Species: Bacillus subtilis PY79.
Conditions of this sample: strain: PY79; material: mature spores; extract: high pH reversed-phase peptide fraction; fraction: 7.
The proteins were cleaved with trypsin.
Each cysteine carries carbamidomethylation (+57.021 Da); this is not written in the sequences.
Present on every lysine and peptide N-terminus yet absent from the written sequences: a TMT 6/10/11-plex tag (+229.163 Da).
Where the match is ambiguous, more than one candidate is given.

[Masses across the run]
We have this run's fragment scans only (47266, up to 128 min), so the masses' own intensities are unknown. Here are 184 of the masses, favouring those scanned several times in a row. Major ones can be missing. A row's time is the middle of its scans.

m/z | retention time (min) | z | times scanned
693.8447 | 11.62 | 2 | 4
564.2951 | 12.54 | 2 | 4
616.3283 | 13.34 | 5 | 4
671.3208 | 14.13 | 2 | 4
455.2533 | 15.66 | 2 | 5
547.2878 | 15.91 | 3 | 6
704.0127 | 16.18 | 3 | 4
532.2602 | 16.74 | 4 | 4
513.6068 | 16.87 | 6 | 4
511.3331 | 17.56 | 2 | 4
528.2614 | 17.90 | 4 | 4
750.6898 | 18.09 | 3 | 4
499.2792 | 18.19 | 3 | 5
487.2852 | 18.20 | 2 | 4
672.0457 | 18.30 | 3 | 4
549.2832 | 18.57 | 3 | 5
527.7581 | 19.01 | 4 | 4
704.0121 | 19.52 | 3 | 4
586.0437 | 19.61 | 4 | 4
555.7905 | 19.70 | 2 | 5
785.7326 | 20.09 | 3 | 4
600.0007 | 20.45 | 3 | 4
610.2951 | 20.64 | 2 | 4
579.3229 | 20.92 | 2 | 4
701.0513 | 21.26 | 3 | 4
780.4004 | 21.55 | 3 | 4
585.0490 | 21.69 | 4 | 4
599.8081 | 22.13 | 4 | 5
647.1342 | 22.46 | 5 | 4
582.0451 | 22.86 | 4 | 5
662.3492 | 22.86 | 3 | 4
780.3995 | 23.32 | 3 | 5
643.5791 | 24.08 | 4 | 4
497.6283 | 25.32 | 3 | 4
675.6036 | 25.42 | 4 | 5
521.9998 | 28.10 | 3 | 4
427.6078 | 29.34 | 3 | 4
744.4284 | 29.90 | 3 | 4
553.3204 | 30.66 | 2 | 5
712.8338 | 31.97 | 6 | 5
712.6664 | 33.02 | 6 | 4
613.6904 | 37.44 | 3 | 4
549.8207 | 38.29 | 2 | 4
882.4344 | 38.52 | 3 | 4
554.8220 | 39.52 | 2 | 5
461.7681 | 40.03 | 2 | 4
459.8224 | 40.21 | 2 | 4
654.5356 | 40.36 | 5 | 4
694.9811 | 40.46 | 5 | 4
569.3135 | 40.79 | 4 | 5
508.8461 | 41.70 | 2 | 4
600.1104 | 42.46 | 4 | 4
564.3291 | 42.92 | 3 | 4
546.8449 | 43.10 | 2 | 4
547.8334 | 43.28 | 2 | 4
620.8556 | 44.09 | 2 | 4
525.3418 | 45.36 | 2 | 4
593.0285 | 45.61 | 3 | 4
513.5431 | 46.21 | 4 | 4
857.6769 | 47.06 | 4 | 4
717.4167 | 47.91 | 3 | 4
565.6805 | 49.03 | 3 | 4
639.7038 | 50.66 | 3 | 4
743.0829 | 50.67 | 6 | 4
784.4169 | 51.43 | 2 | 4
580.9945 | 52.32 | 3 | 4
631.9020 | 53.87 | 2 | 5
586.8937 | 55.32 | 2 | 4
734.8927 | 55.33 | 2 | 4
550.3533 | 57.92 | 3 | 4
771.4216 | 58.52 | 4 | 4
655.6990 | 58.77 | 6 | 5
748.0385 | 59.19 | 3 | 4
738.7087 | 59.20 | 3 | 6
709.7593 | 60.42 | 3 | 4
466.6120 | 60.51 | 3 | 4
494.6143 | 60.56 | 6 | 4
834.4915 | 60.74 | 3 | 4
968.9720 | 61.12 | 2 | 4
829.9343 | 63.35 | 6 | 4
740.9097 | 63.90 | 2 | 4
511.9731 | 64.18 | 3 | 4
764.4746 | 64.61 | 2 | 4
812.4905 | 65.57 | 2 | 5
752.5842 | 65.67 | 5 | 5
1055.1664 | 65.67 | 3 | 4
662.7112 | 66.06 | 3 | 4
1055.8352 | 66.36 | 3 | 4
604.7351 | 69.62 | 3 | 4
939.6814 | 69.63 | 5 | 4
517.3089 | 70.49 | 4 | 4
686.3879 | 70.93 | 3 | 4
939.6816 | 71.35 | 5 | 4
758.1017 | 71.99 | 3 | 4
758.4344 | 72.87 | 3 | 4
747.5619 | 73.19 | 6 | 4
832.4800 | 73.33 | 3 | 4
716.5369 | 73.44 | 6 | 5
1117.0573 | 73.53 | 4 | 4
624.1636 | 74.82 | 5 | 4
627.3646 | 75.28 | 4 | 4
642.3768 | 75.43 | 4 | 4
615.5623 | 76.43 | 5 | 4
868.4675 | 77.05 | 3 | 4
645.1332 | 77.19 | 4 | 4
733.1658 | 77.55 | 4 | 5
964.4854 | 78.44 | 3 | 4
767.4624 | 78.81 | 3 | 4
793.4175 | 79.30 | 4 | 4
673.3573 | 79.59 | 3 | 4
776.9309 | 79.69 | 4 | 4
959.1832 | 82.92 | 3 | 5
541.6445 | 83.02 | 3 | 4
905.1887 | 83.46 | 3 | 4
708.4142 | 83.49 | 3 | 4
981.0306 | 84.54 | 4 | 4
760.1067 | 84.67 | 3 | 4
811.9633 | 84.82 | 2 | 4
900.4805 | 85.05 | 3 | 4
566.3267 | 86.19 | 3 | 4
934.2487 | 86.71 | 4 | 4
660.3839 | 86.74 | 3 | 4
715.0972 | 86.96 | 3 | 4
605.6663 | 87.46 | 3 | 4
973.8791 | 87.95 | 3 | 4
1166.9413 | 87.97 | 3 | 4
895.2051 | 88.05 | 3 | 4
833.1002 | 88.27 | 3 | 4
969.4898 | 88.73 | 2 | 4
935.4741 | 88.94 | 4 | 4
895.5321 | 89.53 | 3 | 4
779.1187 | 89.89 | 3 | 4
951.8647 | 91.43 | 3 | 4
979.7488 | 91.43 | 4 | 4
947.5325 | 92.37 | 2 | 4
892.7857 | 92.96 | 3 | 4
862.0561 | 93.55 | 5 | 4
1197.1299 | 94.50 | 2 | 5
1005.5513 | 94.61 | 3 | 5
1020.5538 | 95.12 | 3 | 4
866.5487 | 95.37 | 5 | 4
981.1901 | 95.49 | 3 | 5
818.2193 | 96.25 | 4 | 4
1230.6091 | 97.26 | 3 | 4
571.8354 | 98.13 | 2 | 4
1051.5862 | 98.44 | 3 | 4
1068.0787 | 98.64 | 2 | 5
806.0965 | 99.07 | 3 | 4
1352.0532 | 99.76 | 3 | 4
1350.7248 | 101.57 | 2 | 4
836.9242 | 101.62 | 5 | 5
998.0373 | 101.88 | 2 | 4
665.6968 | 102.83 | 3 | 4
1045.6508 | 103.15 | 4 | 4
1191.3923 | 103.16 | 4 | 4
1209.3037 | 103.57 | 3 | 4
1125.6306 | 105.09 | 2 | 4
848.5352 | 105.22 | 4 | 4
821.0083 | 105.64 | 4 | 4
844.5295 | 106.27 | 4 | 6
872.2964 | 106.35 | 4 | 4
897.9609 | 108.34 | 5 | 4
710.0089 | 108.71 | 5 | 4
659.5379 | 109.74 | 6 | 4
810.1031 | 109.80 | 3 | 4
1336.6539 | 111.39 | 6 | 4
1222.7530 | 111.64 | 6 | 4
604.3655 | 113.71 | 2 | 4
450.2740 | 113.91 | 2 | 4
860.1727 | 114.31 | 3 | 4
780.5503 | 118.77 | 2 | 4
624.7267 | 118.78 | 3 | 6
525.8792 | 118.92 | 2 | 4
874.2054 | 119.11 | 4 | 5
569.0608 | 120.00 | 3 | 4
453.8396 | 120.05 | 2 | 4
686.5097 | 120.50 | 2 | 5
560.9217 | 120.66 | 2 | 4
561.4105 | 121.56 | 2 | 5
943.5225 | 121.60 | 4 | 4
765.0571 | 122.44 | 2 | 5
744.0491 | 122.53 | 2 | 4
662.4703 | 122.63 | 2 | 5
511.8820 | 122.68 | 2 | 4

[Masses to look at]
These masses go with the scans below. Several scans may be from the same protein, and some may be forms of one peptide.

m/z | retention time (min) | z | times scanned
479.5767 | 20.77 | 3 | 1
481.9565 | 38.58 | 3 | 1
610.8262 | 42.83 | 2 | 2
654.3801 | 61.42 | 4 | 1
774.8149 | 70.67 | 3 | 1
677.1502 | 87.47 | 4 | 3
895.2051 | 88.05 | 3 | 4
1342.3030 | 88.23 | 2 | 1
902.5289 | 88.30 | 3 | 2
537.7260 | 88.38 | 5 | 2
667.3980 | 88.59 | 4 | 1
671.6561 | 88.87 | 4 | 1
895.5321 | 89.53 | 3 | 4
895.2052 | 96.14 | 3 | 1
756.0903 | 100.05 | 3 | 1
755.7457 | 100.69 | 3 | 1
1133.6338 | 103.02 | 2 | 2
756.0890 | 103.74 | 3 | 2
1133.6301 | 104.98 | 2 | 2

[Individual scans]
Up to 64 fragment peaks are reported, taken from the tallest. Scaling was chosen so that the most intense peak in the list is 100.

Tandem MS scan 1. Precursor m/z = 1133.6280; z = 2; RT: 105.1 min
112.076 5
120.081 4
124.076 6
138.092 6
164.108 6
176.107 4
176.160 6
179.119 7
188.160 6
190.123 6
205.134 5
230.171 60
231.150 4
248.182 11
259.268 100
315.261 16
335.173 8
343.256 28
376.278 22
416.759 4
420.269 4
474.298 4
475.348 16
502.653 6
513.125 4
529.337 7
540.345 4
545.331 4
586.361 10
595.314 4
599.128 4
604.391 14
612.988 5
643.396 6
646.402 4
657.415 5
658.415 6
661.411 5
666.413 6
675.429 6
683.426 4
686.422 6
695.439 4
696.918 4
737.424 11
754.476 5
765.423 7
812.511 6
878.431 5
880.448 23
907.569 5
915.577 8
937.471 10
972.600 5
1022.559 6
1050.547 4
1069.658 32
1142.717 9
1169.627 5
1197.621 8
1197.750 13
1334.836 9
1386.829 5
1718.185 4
Candidates, best first: {"LWGYNGEFPGPTIEVK picked at isotope +1": "90%", "LWGYN[Deamidated]GEFPGPTIEVK": "5%"}
Assigned peaks, taking the likeliest candidate: immonium F at 120.081; whole tag at 230.171; a1 at 315.261; b1 at 343.256; y1 at 376.278; y2 at 475.348; b2 at 529.337; b3 at 586.361; int(PGPTIE) at 595.314; y3 at 604.391; y6 at 915.577; y7 at 972.600; y8 at 1069.658

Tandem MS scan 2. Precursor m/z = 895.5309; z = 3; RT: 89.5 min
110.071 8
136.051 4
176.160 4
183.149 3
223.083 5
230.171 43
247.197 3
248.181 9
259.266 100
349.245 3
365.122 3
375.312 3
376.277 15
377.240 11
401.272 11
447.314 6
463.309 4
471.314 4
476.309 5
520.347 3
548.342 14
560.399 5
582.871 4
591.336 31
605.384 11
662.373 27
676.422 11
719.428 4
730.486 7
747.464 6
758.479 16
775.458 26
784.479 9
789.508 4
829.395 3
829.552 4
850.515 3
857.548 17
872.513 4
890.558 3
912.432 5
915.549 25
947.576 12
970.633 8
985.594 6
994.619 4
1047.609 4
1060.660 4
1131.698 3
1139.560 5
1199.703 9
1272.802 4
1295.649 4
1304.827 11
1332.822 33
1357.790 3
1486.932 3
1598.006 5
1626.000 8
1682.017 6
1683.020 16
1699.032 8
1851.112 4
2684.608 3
Candidates, best first: {"FVDALPIPDTLKPVQQSK picked at isotope +1": "65%", "another sequence or form": "35%"}
Assigned peaks: whole tag at 230.171; a1 at 349.245; y1 at 376.277; b1 at 377.240; y2 at 463.309; b2 at 476.309; b3 at 591.336; b4 at 662.373; y4 at 719.428; a5 at 747.464; b5 at 775.458; int(PDTLK) at 784.479; b6 at 872.513; y6 at 915.549; b7 at 985.594; y7 at 1272.802; y9 at 1486.932; y11 at 1699.032

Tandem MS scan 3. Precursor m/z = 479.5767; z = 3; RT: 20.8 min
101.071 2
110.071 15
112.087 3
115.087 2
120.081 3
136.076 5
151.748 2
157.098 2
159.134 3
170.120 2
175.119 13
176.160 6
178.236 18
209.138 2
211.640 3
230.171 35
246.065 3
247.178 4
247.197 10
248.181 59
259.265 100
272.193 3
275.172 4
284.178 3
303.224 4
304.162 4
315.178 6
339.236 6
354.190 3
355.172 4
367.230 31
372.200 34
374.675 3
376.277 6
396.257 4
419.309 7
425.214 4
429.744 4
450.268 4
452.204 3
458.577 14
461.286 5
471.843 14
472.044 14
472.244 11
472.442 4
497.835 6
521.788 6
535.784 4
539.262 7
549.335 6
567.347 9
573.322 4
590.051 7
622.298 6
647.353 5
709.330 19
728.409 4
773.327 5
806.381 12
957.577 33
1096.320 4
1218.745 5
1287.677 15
Candidates, best first: {"HLSPSM[Oxidation]NSYR": "99%"}
Assigned peaks: immonium H at 110.071; immonium R-NH3 at 112.087; immonium Y at 136.076; y1 at 175.119; whole tag at 230.171; b3-H2O 2+ at 275.172; b3 2+ at 284.178; a1 at 339.236; b1 at 367.230; y3 at 425.214; y4 at 539.262; b3-H2O at 549.335; b3 at 567.347; y5-CH4SO at 622.298; y6-CH4SO at 709.330; y6 at 773.327; y7-CH4SO at 806.381

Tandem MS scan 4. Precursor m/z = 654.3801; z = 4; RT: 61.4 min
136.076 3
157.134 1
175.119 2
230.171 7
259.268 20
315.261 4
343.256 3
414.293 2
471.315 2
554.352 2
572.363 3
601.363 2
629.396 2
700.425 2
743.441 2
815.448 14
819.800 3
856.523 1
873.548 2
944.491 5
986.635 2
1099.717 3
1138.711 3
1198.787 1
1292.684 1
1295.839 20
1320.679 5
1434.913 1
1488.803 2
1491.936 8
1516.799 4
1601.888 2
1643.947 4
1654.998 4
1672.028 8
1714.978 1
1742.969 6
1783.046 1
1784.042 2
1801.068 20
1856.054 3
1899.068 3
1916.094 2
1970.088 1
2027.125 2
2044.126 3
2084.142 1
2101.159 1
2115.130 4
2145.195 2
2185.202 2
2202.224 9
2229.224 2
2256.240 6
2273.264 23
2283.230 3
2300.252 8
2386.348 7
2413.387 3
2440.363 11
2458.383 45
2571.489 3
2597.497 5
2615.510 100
Candidates, best first: {"LAGTQDQYGRPVLLLNNKR": "90%"}
Assigned peaks: immonium Y at 136.076; y1 at 175.119; whole tag at 230.171; a1 at 315.261; b1 at 343.256; b2 at 414.293; b3 at 471.315; b4-H2O at 554.352; b4 at 572.363; y3-NH3 at 629.396; b5 at 700.425; y4-NH3 at 743.441; b6 at 815.448; y5-NH3 at 856.523; y5 at 873.548; y6 at 986.635; y7 at 1099.717; y8 at 1198.787; y9 at 1295.839; y10-NH3 at 1434.913; y11-NH3 at 1491.936; y12-NH3 at 1654.998; y12 at 1672.028; y13-NH3 at 1783.046; y13-NH3 13C at 1784.042

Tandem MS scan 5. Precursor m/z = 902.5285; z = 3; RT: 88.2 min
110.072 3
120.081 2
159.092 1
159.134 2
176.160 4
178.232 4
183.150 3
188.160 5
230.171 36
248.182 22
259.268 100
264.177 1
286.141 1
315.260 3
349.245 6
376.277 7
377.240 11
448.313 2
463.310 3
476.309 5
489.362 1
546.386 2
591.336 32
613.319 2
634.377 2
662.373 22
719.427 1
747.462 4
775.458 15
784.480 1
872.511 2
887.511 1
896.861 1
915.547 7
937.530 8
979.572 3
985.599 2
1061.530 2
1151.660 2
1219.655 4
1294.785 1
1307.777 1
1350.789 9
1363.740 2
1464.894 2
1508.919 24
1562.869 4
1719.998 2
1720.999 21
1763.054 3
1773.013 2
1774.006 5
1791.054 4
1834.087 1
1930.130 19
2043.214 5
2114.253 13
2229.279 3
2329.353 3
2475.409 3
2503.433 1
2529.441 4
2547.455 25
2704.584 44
Candidates, best first: {"FVDALPIPDTLKPVQQSK and a sodium ion in place of a proton (+21.982 Da), position not fixed by the fragments": "90%"}
Assigned peaks: immonium F at 120.081; whole tag at 230.171; int(VDA) at 286.141; a1 at 349.245; y1 at 376.277; b1 at 377.240; a2 at 448.313; y2 at 463.310; b2 at 476.309; b3 at 591.336; a4 at 634.377; b4 at 662.373; y4 at 719.427; a5 at 747.462; b5 at 775.458; b6 at 872.511; b12-NH3 2+ at 887.511; p-NH3 3+ at 896.861; y6 at 915.547; b7 at 985.599; b9 at 1219.655; y11 at 1720.999; a12 at 1763.054; b12 at 1791.054; y12 at 1834.087; y17 at 2329.353

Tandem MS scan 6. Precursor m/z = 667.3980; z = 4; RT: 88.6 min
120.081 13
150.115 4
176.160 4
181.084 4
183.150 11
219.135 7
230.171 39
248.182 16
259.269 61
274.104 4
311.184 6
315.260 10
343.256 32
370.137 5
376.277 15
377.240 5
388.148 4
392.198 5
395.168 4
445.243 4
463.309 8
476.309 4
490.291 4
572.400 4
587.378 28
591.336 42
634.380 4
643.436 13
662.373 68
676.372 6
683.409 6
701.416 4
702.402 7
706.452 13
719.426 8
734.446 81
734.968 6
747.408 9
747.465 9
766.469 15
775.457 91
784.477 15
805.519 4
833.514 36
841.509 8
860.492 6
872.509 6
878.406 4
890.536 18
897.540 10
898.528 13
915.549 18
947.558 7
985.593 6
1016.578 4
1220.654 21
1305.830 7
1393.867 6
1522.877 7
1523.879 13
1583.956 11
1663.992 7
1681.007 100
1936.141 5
Candidates, best first: unidentified

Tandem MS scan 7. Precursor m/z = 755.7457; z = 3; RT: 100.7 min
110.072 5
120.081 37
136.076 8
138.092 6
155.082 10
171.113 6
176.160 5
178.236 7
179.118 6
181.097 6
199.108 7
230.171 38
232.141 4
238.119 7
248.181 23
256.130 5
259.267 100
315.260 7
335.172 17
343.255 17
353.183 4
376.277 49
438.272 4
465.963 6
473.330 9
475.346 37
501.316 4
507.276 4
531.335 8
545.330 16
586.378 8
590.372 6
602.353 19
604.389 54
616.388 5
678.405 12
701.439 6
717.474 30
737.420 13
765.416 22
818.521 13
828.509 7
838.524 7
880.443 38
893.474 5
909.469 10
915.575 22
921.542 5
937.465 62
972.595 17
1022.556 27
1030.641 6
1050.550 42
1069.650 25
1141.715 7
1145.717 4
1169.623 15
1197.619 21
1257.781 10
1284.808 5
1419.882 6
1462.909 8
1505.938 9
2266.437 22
Candidates, best first: {"LWGYNGEFPGPTIEVK": "99%"}
Assigned peaks: immonium F at 120.081; immonium Y at 136.076; whole tag at 230.171; int(GPT-H2O) at 238.119; int(GPT) at 256.130; a1 at 315.260; b1 at 343.255; int(PGPT) at 353.183; y1 at 376.277; y2 at 475.346; y3-H2O at 586.378; y3 at 604.389; y4 at 717.474; y5 at 818.521; y6 at 915.575; y7 at 972.595; y8 at 1069.650

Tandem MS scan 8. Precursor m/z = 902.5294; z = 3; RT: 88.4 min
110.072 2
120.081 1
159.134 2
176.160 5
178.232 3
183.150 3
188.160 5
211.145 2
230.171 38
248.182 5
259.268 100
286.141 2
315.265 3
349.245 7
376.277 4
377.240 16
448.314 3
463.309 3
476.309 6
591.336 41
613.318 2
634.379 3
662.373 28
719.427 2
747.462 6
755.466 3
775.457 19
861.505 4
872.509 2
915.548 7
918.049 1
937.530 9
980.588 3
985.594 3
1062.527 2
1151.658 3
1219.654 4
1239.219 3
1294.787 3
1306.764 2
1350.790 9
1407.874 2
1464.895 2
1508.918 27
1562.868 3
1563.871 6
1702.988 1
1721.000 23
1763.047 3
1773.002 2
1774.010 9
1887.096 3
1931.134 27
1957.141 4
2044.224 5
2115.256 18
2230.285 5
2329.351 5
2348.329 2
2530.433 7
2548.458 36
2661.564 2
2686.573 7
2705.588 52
Same neutral mass and time as scan 5, whose b6, b7, b9, y2, y4, y6, y11 and y17 recur. So it is probably the same peptide, although on its own this scan gives no match.
Candidates, best first: no peptide assigned

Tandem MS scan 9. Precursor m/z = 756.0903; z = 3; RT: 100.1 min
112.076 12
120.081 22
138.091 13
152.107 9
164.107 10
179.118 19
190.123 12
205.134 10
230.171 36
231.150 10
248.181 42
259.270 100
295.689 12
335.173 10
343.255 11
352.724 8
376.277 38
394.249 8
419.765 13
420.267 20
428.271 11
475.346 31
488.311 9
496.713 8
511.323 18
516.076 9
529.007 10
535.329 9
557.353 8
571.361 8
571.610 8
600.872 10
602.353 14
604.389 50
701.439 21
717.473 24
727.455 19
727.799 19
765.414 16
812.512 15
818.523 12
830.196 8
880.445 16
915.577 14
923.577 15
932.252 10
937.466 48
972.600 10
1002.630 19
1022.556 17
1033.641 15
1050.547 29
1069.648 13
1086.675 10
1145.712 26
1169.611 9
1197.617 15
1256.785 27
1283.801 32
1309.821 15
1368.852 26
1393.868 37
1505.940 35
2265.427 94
Candidates, best first: {"LWGYNGEFPGPTIEVK picked at isotope +1": "65%", "LWGYN[Deamidated]GEFPGPTIEVK": "25%"}
Assigned peaks, taking the likeliest candidate: immonium F at 120.081; whole tag at 230.171; b1 at 343.255; y1 at 376.277; y2 at 475.346; b2-H2O at 511.323; y8 2+ at 535.329; y3 at 604.389; y4 at 717.473; y5 at 818.523; y6 at 915.577; y7 at 972.600; y8 at 1069.648

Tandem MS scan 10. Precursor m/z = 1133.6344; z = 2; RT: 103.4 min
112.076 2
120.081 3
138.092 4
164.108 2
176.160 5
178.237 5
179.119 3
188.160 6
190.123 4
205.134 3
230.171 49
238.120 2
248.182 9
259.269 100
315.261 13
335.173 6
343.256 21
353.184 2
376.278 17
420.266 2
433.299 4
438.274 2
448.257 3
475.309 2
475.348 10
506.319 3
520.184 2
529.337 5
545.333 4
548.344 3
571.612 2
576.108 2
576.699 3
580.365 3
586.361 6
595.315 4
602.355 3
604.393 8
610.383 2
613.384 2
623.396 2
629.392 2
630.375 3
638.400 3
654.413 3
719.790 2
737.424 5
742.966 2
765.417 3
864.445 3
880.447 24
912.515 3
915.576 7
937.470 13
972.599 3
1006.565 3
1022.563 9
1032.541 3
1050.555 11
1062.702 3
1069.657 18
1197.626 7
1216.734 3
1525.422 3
Compared with scan 7, this peptide measures about 1.04 Da heavier. The peaks in common include scan 7's b1, y1, y2, y3, y6, y7 and y8.
Candidates, best first: {"LWGYN[Deamidated]GEFPGPTIEVK": "55%", "LWGYNGEFPGPTIEVK picked at isotope +1": "30%"}
Assigned peaks, taking the likeliest candidate: immonium F at 120.081; whole tag at 230.171; a1 at 315.261; b1 at 343.256; int(PGPT) at 353.184; y1 at 376.278; y2 at 475.348; b2 at 529.337; b3 at 586.361; int(PGPTIE) at 595.315; y3 at 604.393; b5 at 864.445; y6 at 915.576; y7 at 972.599; y8 at 1069.657; y9 at 1216.734

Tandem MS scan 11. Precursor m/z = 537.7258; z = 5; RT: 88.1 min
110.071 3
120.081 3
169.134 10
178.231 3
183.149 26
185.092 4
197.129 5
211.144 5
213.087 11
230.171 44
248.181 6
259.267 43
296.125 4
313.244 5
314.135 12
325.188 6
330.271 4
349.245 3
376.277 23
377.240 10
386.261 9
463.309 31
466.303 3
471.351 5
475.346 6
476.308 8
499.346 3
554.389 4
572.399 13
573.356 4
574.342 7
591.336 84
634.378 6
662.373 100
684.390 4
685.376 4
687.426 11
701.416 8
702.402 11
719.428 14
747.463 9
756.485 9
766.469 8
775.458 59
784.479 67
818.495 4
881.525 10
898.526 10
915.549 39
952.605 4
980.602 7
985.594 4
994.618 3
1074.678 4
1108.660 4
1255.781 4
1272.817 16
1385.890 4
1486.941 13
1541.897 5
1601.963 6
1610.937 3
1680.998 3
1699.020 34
Candidates, best first: {"FVDALPIPDTLKPVQQSK picked at isotope +1": "99%"}
Assigned peaks: immonium F at 120.081; int(PV-CO) at 169.134; int(LP-CO) at 183.149; int(PD-CO) at 185.092; int(PV) at 197.129; int(LP) at 211.144; int(PD) at 213.087; whole tag at 230.171; int(PDT-H2O) at 296.125; int(PDT) at 314.135; int(PVQ) at 325.188; a1 at 349.245; y1 at 376.277; b1 at 377.240; y2 at 463.309; int(LK) at 471.351; b2 at 476.308; int(KPV) at 554.389; int(TLK) at 572.399; y3-H2O at 573.356; y3-NH3 at 574.342; b3 at 591.336; a4 at 634.378; b4 at 662.373; int(DTLK) at 687.426; y4-H2O at 701.416; y4-NH3 at 702.402; y4 at 719.428; a5 at 747.463; b5 at 775.458; int(PDTLK) at 784.479; y5 at 818.495; y6-NH3 at 898.526; y6 at 915.549; b7 at 985.594; y7-NH3 at 1255.781; y7 at 1272.817; y8 at 1385.890; y9 at 1486.941; y10 at 1601.963; y11-H2O at 1680.998; y11 at 1699.020

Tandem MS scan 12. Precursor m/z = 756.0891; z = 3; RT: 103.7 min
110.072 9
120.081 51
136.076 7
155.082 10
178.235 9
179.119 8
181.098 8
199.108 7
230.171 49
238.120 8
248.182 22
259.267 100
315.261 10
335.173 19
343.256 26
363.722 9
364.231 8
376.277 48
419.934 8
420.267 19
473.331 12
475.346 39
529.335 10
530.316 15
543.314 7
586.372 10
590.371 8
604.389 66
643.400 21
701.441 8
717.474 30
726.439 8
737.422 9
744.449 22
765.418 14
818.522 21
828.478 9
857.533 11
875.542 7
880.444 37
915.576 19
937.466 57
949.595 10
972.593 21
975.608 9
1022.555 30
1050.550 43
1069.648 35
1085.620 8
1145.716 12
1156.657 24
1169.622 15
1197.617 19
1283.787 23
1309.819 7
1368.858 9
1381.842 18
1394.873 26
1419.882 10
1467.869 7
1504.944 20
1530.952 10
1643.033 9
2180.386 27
Candidates, best first: {"LWGYNGEFPGPTIEVK picked at isotope +1": "70%", "LWGYN[Deamidated]GEFPGPTIEVK": "20%"}
Assigned peaks, taking the likeliest candidate: immonium F at 120.081; immonium Y at 136.076; whole tag at 230.171; a1 at 315.261; b1 at 343.256; y1 at 376.277; y2 at 475.346; b2 at 529.335; y3 at 604.389; y4 at 717.474; y5 at 818.522; y6 at 915.576; y7 at 972.593; y8 at 1069.648

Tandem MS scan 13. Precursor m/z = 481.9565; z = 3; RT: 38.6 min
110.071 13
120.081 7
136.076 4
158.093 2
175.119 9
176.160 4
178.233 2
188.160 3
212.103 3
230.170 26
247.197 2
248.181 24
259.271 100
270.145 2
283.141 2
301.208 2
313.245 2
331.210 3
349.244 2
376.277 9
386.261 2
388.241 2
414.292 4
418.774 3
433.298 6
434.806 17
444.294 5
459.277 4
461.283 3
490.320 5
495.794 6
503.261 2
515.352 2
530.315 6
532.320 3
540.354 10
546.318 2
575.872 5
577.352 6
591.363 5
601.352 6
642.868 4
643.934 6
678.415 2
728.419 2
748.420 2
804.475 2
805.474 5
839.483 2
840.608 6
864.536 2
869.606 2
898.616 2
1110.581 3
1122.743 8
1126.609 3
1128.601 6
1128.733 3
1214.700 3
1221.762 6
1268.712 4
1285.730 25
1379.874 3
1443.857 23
Candidates, best first: {"SAAAAFYKR picked at isotope +1": "90%"}
Assigned peaks: immonium F at 120.081; immonium Y at 136.076; y1-NH3 at 158.093; y1 at 175.119; whole tag at 230.170; b2 at 388.241; b3 at 459.277; y2-NH3 at 515.352; b4 at 530.315; b5 at 601.352; y3-NH3 at 678.415; b6 at 748.420

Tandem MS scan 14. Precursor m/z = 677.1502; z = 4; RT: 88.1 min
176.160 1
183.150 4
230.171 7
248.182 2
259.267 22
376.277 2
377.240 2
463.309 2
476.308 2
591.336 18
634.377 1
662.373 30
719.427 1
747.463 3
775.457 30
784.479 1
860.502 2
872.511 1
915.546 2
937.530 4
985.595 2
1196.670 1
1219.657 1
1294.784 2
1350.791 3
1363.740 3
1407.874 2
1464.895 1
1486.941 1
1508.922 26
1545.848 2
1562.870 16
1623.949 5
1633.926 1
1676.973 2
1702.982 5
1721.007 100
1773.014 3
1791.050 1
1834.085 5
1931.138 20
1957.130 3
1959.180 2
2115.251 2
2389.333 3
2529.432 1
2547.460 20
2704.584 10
Same neutral mass as scan 5, at another charge and at about the same time. Shared peaks include that scan's b9, b12, y1, y2, y4, y6, y11 and y12.
Candidates, best first: {"FVDALPIPDTLKPVQQSK with a sodium ion in place of a proton (+21.982 Da) (unlocalised)": "90%"}
Assigned peaks: whole tag at 230.171; y1 at 376.277; b1 at 377.240; y2 at 463.309; b2 at 476.308; b3 at 591.336; a4 at 634.377; b4 at 662.373; y4 at 719.427; a5 at 747.463; b5 at 775.457; b6 at 872.511; y6 at 915.546; b7 at 985.595; b9 at 1219.657; y9 at 1486.941; y10 at 1623.949; y11-H2O at 1702.982; y11 at 1721.007; b12 at 1791.050; y12 at 1834.085; y13 at 1931.138

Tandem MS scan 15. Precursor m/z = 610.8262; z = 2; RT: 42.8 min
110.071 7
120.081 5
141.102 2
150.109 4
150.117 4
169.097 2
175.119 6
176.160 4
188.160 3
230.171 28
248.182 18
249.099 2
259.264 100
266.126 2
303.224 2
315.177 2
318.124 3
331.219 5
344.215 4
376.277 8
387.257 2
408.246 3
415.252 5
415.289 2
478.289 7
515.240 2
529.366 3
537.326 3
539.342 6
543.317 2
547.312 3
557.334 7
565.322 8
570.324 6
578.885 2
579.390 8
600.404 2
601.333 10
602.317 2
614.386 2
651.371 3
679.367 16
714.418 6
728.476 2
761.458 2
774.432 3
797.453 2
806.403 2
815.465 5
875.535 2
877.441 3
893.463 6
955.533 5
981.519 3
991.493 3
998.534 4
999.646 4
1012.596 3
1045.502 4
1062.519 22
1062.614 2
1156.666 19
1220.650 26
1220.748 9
Candidates, best first: {"NAWITACR": "90%"}
Assigned peaks: y1 at 175.119; whole tag at 230.171; y2-NH3 at 318.124; b1 at 344.215; a2 at 387.257; b2 at 415.252; b3 at 601.333; p-NH3 2+ at 602.317; b4 at 714.418; b5-H2O at 797.453; y6 at 806.403; b5 at 815.465; y7 at 877.441; p at 1220.650

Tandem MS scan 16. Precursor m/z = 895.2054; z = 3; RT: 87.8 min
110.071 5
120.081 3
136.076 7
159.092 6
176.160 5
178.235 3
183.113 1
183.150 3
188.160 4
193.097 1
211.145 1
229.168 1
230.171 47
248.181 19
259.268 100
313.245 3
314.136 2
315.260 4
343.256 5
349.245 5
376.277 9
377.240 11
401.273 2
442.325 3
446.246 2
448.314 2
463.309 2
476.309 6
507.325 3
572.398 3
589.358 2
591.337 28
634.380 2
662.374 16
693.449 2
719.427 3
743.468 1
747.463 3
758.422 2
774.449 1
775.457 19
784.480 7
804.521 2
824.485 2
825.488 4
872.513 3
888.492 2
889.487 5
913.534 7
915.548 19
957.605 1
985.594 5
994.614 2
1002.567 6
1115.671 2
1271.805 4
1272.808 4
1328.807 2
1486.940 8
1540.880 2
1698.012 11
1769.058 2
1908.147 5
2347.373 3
Against scan 5, the neutral mass is about 21.97 Da lighter. The peaks in common include scan 5's b4, b5, b6, b7, y1, y2, y4 and y6. Moved by the same mass: that scan's b12 to 1769.058.
Candidates, best first: {"FVDALPIPDTLKPVQQSK": "99%"}
Assigned peaks: immonium F at 120.081; whole tag at 230.171; int(PDT) at 314.136; a1 at 349.245; y1 at 376.277; b1 at 377.240; a2 at 448.314; y2 at 463.309; b2 at 476.309; int(TLK) at 572.398; b3 at 591.337; a4 at 634.380; b4 at 662.374; y8 2+ at 693.449; y4 at 719.427; a5 at 747.463; b5 at 775.457; int(PDTLK) at 784.480; b6 at 872.513; y6 at 915.548; a7 at 957.605; b7 at 985.594; y7 at 1272.808; y9 at 1486.940; b12 at 1769.058

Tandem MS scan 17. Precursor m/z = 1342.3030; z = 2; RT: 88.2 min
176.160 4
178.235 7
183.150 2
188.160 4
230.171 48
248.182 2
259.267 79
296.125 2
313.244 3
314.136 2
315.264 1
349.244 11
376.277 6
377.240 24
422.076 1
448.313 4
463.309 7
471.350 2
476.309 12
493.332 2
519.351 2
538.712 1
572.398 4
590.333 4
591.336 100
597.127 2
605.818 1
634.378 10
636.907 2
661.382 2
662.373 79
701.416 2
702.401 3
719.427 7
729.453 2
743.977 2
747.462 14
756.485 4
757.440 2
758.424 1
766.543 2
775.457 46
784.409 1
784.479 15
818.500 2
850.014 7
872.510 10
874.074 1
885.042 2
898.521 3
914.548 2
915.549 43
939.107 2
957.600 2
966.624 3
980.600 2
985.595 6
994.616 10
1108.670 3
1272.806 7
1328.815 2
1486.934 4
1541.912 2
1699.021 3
Same neutral mass as scan 16, in a different charge state and at about the same time. The peaks in common include scan 16's b6, b7, y1, y2, y4, y6, y7 and y9.
Candidates, best first: {"FVDALPIPDTLKPVQQSK": "99%"}
Assigned peaks: whole tag at 230.171; int(PDT-H2O) at 296.125; int(PDT) at 314.136; a1 at 349.244; y1 at 376.277; b1 at 377.240; a2 at 448.313; y2 at 463.309; int(LK) at 471.350; b2 at 476.309; int(TLK) at 572.398; b3 at 591.336; a4 at 634.378; b4 at 662.373; y4-H2O at 701.416; y4-NH3 at 702.401; y4 at 719.427; y9 2+ at 743.977; a5 at 747.462; b5-H2O at 757.440; b5 at 775.457; int(PDTLK) at 784.479; y5 at 818.500; y11 2+ at 850.014; b6 at 872.510; b12 2+ at 885.042; y6-NH3 at 898.521; y6 at 915.549; a7 at 957.600; b7 at 985.595; y7 at 1272.806; y9 at 1486.934; y11 at 1699.021

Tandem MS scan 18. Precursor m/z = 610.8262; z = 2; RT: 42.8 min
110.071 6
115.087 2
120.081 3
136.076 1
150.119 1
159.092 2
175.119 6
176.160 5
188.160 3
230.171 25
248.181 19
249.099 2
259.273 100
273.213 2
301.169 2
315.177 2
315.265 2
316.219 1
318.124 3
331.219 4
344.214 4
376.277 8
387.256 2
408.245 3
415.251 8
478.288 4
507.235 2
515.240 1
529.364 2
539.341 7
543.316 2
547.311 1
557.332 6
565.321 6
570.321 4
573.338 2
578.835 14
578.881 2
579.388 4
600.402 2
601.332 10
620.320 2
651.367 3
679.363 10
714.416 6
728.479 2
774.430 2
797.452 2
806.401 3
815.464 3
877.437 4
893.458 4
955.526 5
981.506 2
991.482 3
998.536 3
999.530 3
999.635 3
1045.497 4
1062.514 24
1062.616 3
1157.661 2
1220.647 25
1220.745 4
Same precursor as scan 15 and at about the same time. Recurring here: scan 15's b1, b2, b3, b4, b5, y1, y6 and y7.
Candidates, best first: {"NAWITACR": "90%"}
Assigned peaks: immonium W at 159.092; y1 at 175.119; whole tag at 230.171; a1 at 316.219; y2-NH3 at 318.124; b1 at 344.214; a2 at 387.256; b2 at 415.251; y4 at 507.235; a3 at 573.338; b3 at 601.332; y5 at 620.320; b4 at 714.416; b5-H2O at 797.452; y6 at 806.401; b5 at 815.464; y7 at 877.437; p at 1220.647

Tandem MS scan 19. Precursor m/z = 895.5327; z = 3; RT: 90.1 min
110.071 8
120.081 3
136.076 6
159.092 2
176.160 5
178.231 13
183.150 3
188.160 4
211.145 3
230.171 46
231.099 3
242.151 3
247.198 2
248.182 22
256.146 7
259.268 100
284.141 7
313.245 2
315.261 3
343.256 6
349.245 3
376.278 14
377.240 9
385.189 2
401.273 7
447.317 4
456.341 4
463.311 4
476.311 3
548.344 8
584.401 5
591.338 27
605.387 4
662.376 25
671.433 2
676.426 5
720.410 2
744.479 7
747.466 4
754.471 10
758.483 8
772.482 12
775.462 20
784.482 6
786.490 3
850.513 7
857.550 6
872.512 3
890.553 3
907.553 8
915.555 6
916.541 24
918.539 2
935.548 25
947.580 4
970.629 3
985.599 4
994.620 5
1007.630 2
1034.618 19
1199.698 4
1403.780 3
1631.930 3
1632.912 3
Compared with scan 16, this peptide measures about 0.98 Da heavier. Shared peaks include scan 16's b2, b3, b4, b5, b6, b7, y1 and y2. Moved by the same mass: scan 16's y4 to 720.410, y6 to 916.541.
Candidates, best first: {"FVDALPIPDTLKPVQ[Deamidated]QSK": "50%", "FVDALPIPDTLKPVQQ[Deamidated]SK": "45%"}
Assigned peaks, taking the likeliest candidate: immonium F at 120.081; whole tag at 230.171; a1 at 349.245; y1 at 376.278; b1 at 377.240; y2 at 463.311; b2 at 476.311; b3 at 591.338; b4 at 662.376; y4 at 720.410; a5 at 747.466; b5 at 775.462; int(PDTLK) at 784.482; y11 2+ at 850.513; b6 at 872.512; y6 at 916.541; b7 at 985.599

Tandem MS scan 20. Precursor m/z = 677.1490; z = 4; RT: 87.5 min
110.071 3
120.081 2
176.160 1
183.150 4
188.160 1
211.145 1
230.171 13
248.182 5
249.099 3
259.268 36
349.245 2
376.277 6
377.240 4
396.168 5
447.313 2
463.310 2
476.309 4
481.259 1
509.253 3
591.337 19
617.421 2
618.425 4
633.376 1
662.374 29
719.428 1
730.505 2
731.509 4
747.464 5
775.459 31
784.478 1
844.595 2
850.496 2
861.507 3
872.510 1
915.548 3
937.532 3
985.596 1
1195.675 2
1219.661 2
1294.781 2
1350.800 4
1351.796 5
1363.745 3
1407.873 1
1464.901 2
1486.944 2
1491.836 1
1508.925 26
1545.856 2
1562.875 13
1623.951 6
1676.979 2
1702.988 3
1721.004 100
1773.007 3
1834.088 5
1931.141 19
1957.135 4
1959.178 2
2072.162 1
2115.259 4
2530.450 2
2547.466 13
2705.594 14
Same neutral mass as scan 5, in a different charge state. Shared peaks include scan 5's b7, b9, y1, y2, y4, y6, y11 and y12.
Candidates, best first: {"FVDALPIPDTLKPVQQSK, carrying a sodium ion in place of a proton (+21.982 Da) at an undetermined site": "90%"}
Assigned peaks: immonium F at 120.081; int(LP-CO) at 183.150; int(LP) at 211.145; whole tag at 230.171; a1 at 349.245; y1 at 376.277; b1 at 377.240; y2 at 463.310; b2 at 476.309; b3 at 591.337; b4 at 662.374; y4 at 719.428; a5 at 747.464; b5 at 775.459; b6 at 872.510; y6 at 915.548; b7 at 985.596; b9 at 1219.661; y9 at 1486.944; y10 at 1623.951; y11-H2O at 1702.988; y11 at 1721.004; y12 at 1834.088; y13 at 1931.141; p at 2705.594

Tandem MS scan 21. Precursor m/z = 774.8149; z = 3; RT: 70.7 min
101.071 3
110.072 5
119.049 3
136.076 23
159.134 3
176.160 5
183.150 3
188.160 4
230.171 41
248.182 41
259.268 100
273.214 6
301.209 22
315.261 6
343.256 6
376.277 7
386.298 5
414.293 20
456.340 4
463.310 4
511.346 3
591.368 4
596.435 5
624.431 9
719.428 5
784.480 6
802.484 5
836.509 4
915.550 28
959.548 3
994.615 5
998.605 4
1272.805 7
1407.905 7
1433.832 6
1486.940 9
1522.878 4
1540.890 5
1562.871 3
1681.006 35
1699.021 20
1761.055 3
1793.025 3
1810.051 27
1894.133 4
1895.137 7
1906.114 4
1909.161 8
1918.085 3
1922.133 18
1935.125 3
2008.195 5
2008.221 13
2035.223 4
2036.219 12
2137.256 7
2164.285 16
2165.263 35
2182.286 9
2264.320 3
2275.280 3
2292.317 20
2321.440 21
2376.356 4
Against scan 17, this peptide measures about 361.17 Da lighter. Shared peaks include scan 17's y1, y2, y4, y6, y7, y9 and y11. Shifted by that mass: scan 17's b4 to 301.209 (b1 here), b5 to 414.293 (b2 here), b6 to 511.346 (b3 here), b7 to 624.431 (b4 here).
Candidates, best first: {"ALPIPDTLKPVQQSK": "99%"}
Assigned peaks: immonium Q at 101.071; whole tag at 230.171; a1 at 273.214; b1 at 301.209; y1 at 376.277; a2 at 386.298; b2 at 414.293; y2 at 463.310; b3 at 511.346; y3 at 591.368; a4 at 596.435; b4 at 624.431; y4 at 719.428; int(PDTLK) at 784.480; b6 at 836.509; y6 at 915.550; y7 at 1272.805; b9 at 1407.905; y9 at 1486.940; y11-H2O at 1681.006; y11 at 1699.021; y13 at 1909.161

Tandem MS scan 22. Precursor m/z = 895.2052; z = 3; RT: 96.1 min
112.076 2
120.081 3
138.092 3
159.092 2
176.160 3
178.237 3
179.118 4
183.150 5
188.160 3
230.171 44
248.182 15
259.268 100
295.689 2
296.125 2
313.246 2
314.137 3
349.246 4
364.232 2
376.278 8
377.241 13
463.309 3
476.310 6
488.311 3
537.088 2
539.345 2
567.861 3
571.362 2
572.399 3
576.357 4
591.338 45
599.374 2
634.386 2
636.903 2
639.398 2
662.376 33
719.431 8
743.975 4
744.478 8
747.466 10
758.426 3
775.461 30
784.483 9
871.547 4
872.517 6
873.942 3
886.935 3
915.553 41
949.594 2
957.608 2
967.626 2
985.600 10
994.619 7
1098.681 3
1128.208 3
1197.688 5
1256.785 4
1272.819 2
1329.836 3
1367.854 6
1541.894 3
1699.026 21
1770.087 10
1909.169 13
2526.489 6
Same precursor as scan 16, but 8 min later. Recurring here: scan 16's b5, b6, b7, y1, y2, y4, y6 and y7.
Candidates, best first: {"FVDALPIPDTLKPVQQSK": "99%"}
Assigned peaks: immonium F at 120.081; whole tag at 230.171; int(PDT-H2O) at 296.125; int(PDT) at 314.137; a1 at 349.246; y1 at 376.278; b1 at 377.241; y2 at 463.309; b2 at 476.310; int(TLK) at 572.399; b3 at 591.338; y7 2+ at 636.903; b4 at 662.376; y4 at 719.431; y9 2+ at 743.975; a5 at 747.466; b5 at 775.461; int(PDTLK) at 784.483; b6 at 872.517; y6 at 915.553; a7 at 957.608; b7 at 985.600; b9 at 1197.688; y7 at 1272.819; y11 at 1699.026; y13 at 1909.169

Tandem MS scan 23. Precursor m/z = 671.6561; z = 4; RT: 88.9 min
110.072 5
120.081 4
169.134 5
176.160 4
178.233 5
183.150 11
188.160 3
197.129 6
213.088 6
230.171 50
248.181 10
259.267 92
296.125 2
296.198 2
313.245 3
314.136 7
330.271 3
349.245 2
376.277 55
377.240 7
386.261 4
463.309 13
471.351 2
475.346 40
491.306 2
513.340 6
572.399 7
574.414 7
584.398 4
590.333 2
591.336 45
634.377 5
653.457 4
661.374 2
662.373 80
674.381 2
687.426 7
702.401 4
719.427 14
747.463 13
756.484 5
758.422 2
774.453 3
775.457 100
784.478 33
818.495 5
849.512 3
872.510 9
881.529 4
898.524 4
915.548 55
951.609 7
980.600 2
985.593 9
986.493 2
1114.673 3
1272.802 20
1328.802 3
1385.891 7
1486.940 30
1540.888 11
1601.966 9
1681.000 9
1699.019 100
Same neutral mass as scan 16, in a different charge state. The peaks in common include that scan's b6, b7, y1, y2, y4, y6, y7 and y9.
Candidates, best first: {"FVDALPIPDTLKPVQQSK": "99%"}
Assigned peaks: immonium F at 120.081; int(PV-CO) at 169.134; int(PV) at 197.129; int(PD) at 213.088; whole tag at 230.171; int(PDT-H2O) at 296.125; int(PDT) at 314.136; a1 at 349.245; y1 at 376.277; b1 at 377.240; y2 at 463.309; int(LK) at 471.351; int(TLK) at 572.399; b3 at 591.336; a4 at 634.377; b4 at 662.373; int(DTLK) at 687.426; y4-NH3 at 702.401; y4 at 719.427; a5 at 747.463; b5 at 775.457; int(PDTLK) at 784.478; y5 at 818.495; b6 at 872.510; int(PDTLKP) at 881.529; y6-NH3 at 898.524; y6 at 915.548; b7 at 985.593; y7 at 1272.802; y8 at 1385.891; y9 at 1486.940; y10 at 1601.966; y11-H2O at 1681.000; y11 at 1699.019

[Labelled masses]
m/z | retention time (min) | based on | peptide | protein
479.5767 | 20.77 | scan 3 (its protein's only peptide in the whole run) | HLSPSM[Oxidation]NSYR | rqcH (rests on one peptide)
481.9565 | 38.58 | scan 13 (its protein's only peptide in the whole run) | SAAAAFYKR picked at isotope +1 | mtnE (rests on one peptide)
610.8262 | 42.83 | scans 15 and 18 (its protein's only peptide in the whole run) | NAWITACR | mtnE (rests on one peptide)
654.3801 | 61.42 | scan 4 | LAGTQDQYGRPVLLLNNKR | a variant or close relative of cotA
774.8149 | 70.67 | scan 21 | ALPIPDTLKPVQQSK | cotA
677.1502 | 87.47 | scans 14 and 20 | FVDALPIPDTLKPVQQSK, carrying a sodium ion in place of a proton (+21.982 Da) at an undetermined site | cotA
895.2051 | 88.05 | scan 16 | FVDALPIPDTLKPVQQSK | cotA
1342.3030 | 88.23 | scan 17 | FVDALPIPDTLKPVQQSK | cotA
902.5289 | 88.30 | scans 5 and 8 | FVDALPIPDTLKPVQQSK with a sodium ion in place of a proton (+21.982 Da); the site is not settled | cotA
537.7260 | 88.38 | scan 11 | FVDALPIPDTLKPVQQSK picked at isotope +1 | cotA
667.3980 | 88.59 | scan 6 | unknown | -
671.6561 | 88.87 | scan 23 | FVDALPIPDTLKPVQQSK | cotA
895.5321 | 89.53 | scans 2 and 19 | FVDALPIPDTLKPVQQSK picked at isotope +1 (uncertain) | cotA, if the peptide is right
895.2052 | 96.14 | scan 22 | FVDALPIPDTLKPVQQSK | cotA
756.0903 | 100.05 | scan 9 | LWGYNGEFPGPTIEVK picked at isotope +1 (uncertain) | a variant or close relative of cotA
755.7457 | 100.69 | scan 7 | LWGYNGEFPGPTIEVK | a variant or close relative of cotA
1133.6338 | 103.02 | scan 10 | LWGYN[Deamidated]GEFPGPTIEVK (uncertain) | a variant or close relative of cotA
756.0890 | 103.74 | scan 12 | LWGYNGEFPGPTIEVK picked at isotope +1 (uncertain) | a variant or close relative of cotA
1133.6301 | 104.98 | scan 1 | LWGYNGEFPGPTIEVK picked at isotope +1 | a variant or close relative of cotA

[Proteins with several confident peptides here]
- Scans 1, 4, 5, 7, 9, 10, 11, 12, 14, 16, 17, 19, 20, 21, 22 and 23: 4 peptides of Laccase (cotA, P07788) or of its close relatives. Scan 2 may belong here too.
- Scans 13, 15 and 18: 2 peptides of L-glutamine--4-(methylsulfanyl)-2-oxobutanoate aminotransferase (mtnE, O31665). These scans cover residues 77-85 and 304-311 of its 398 residues.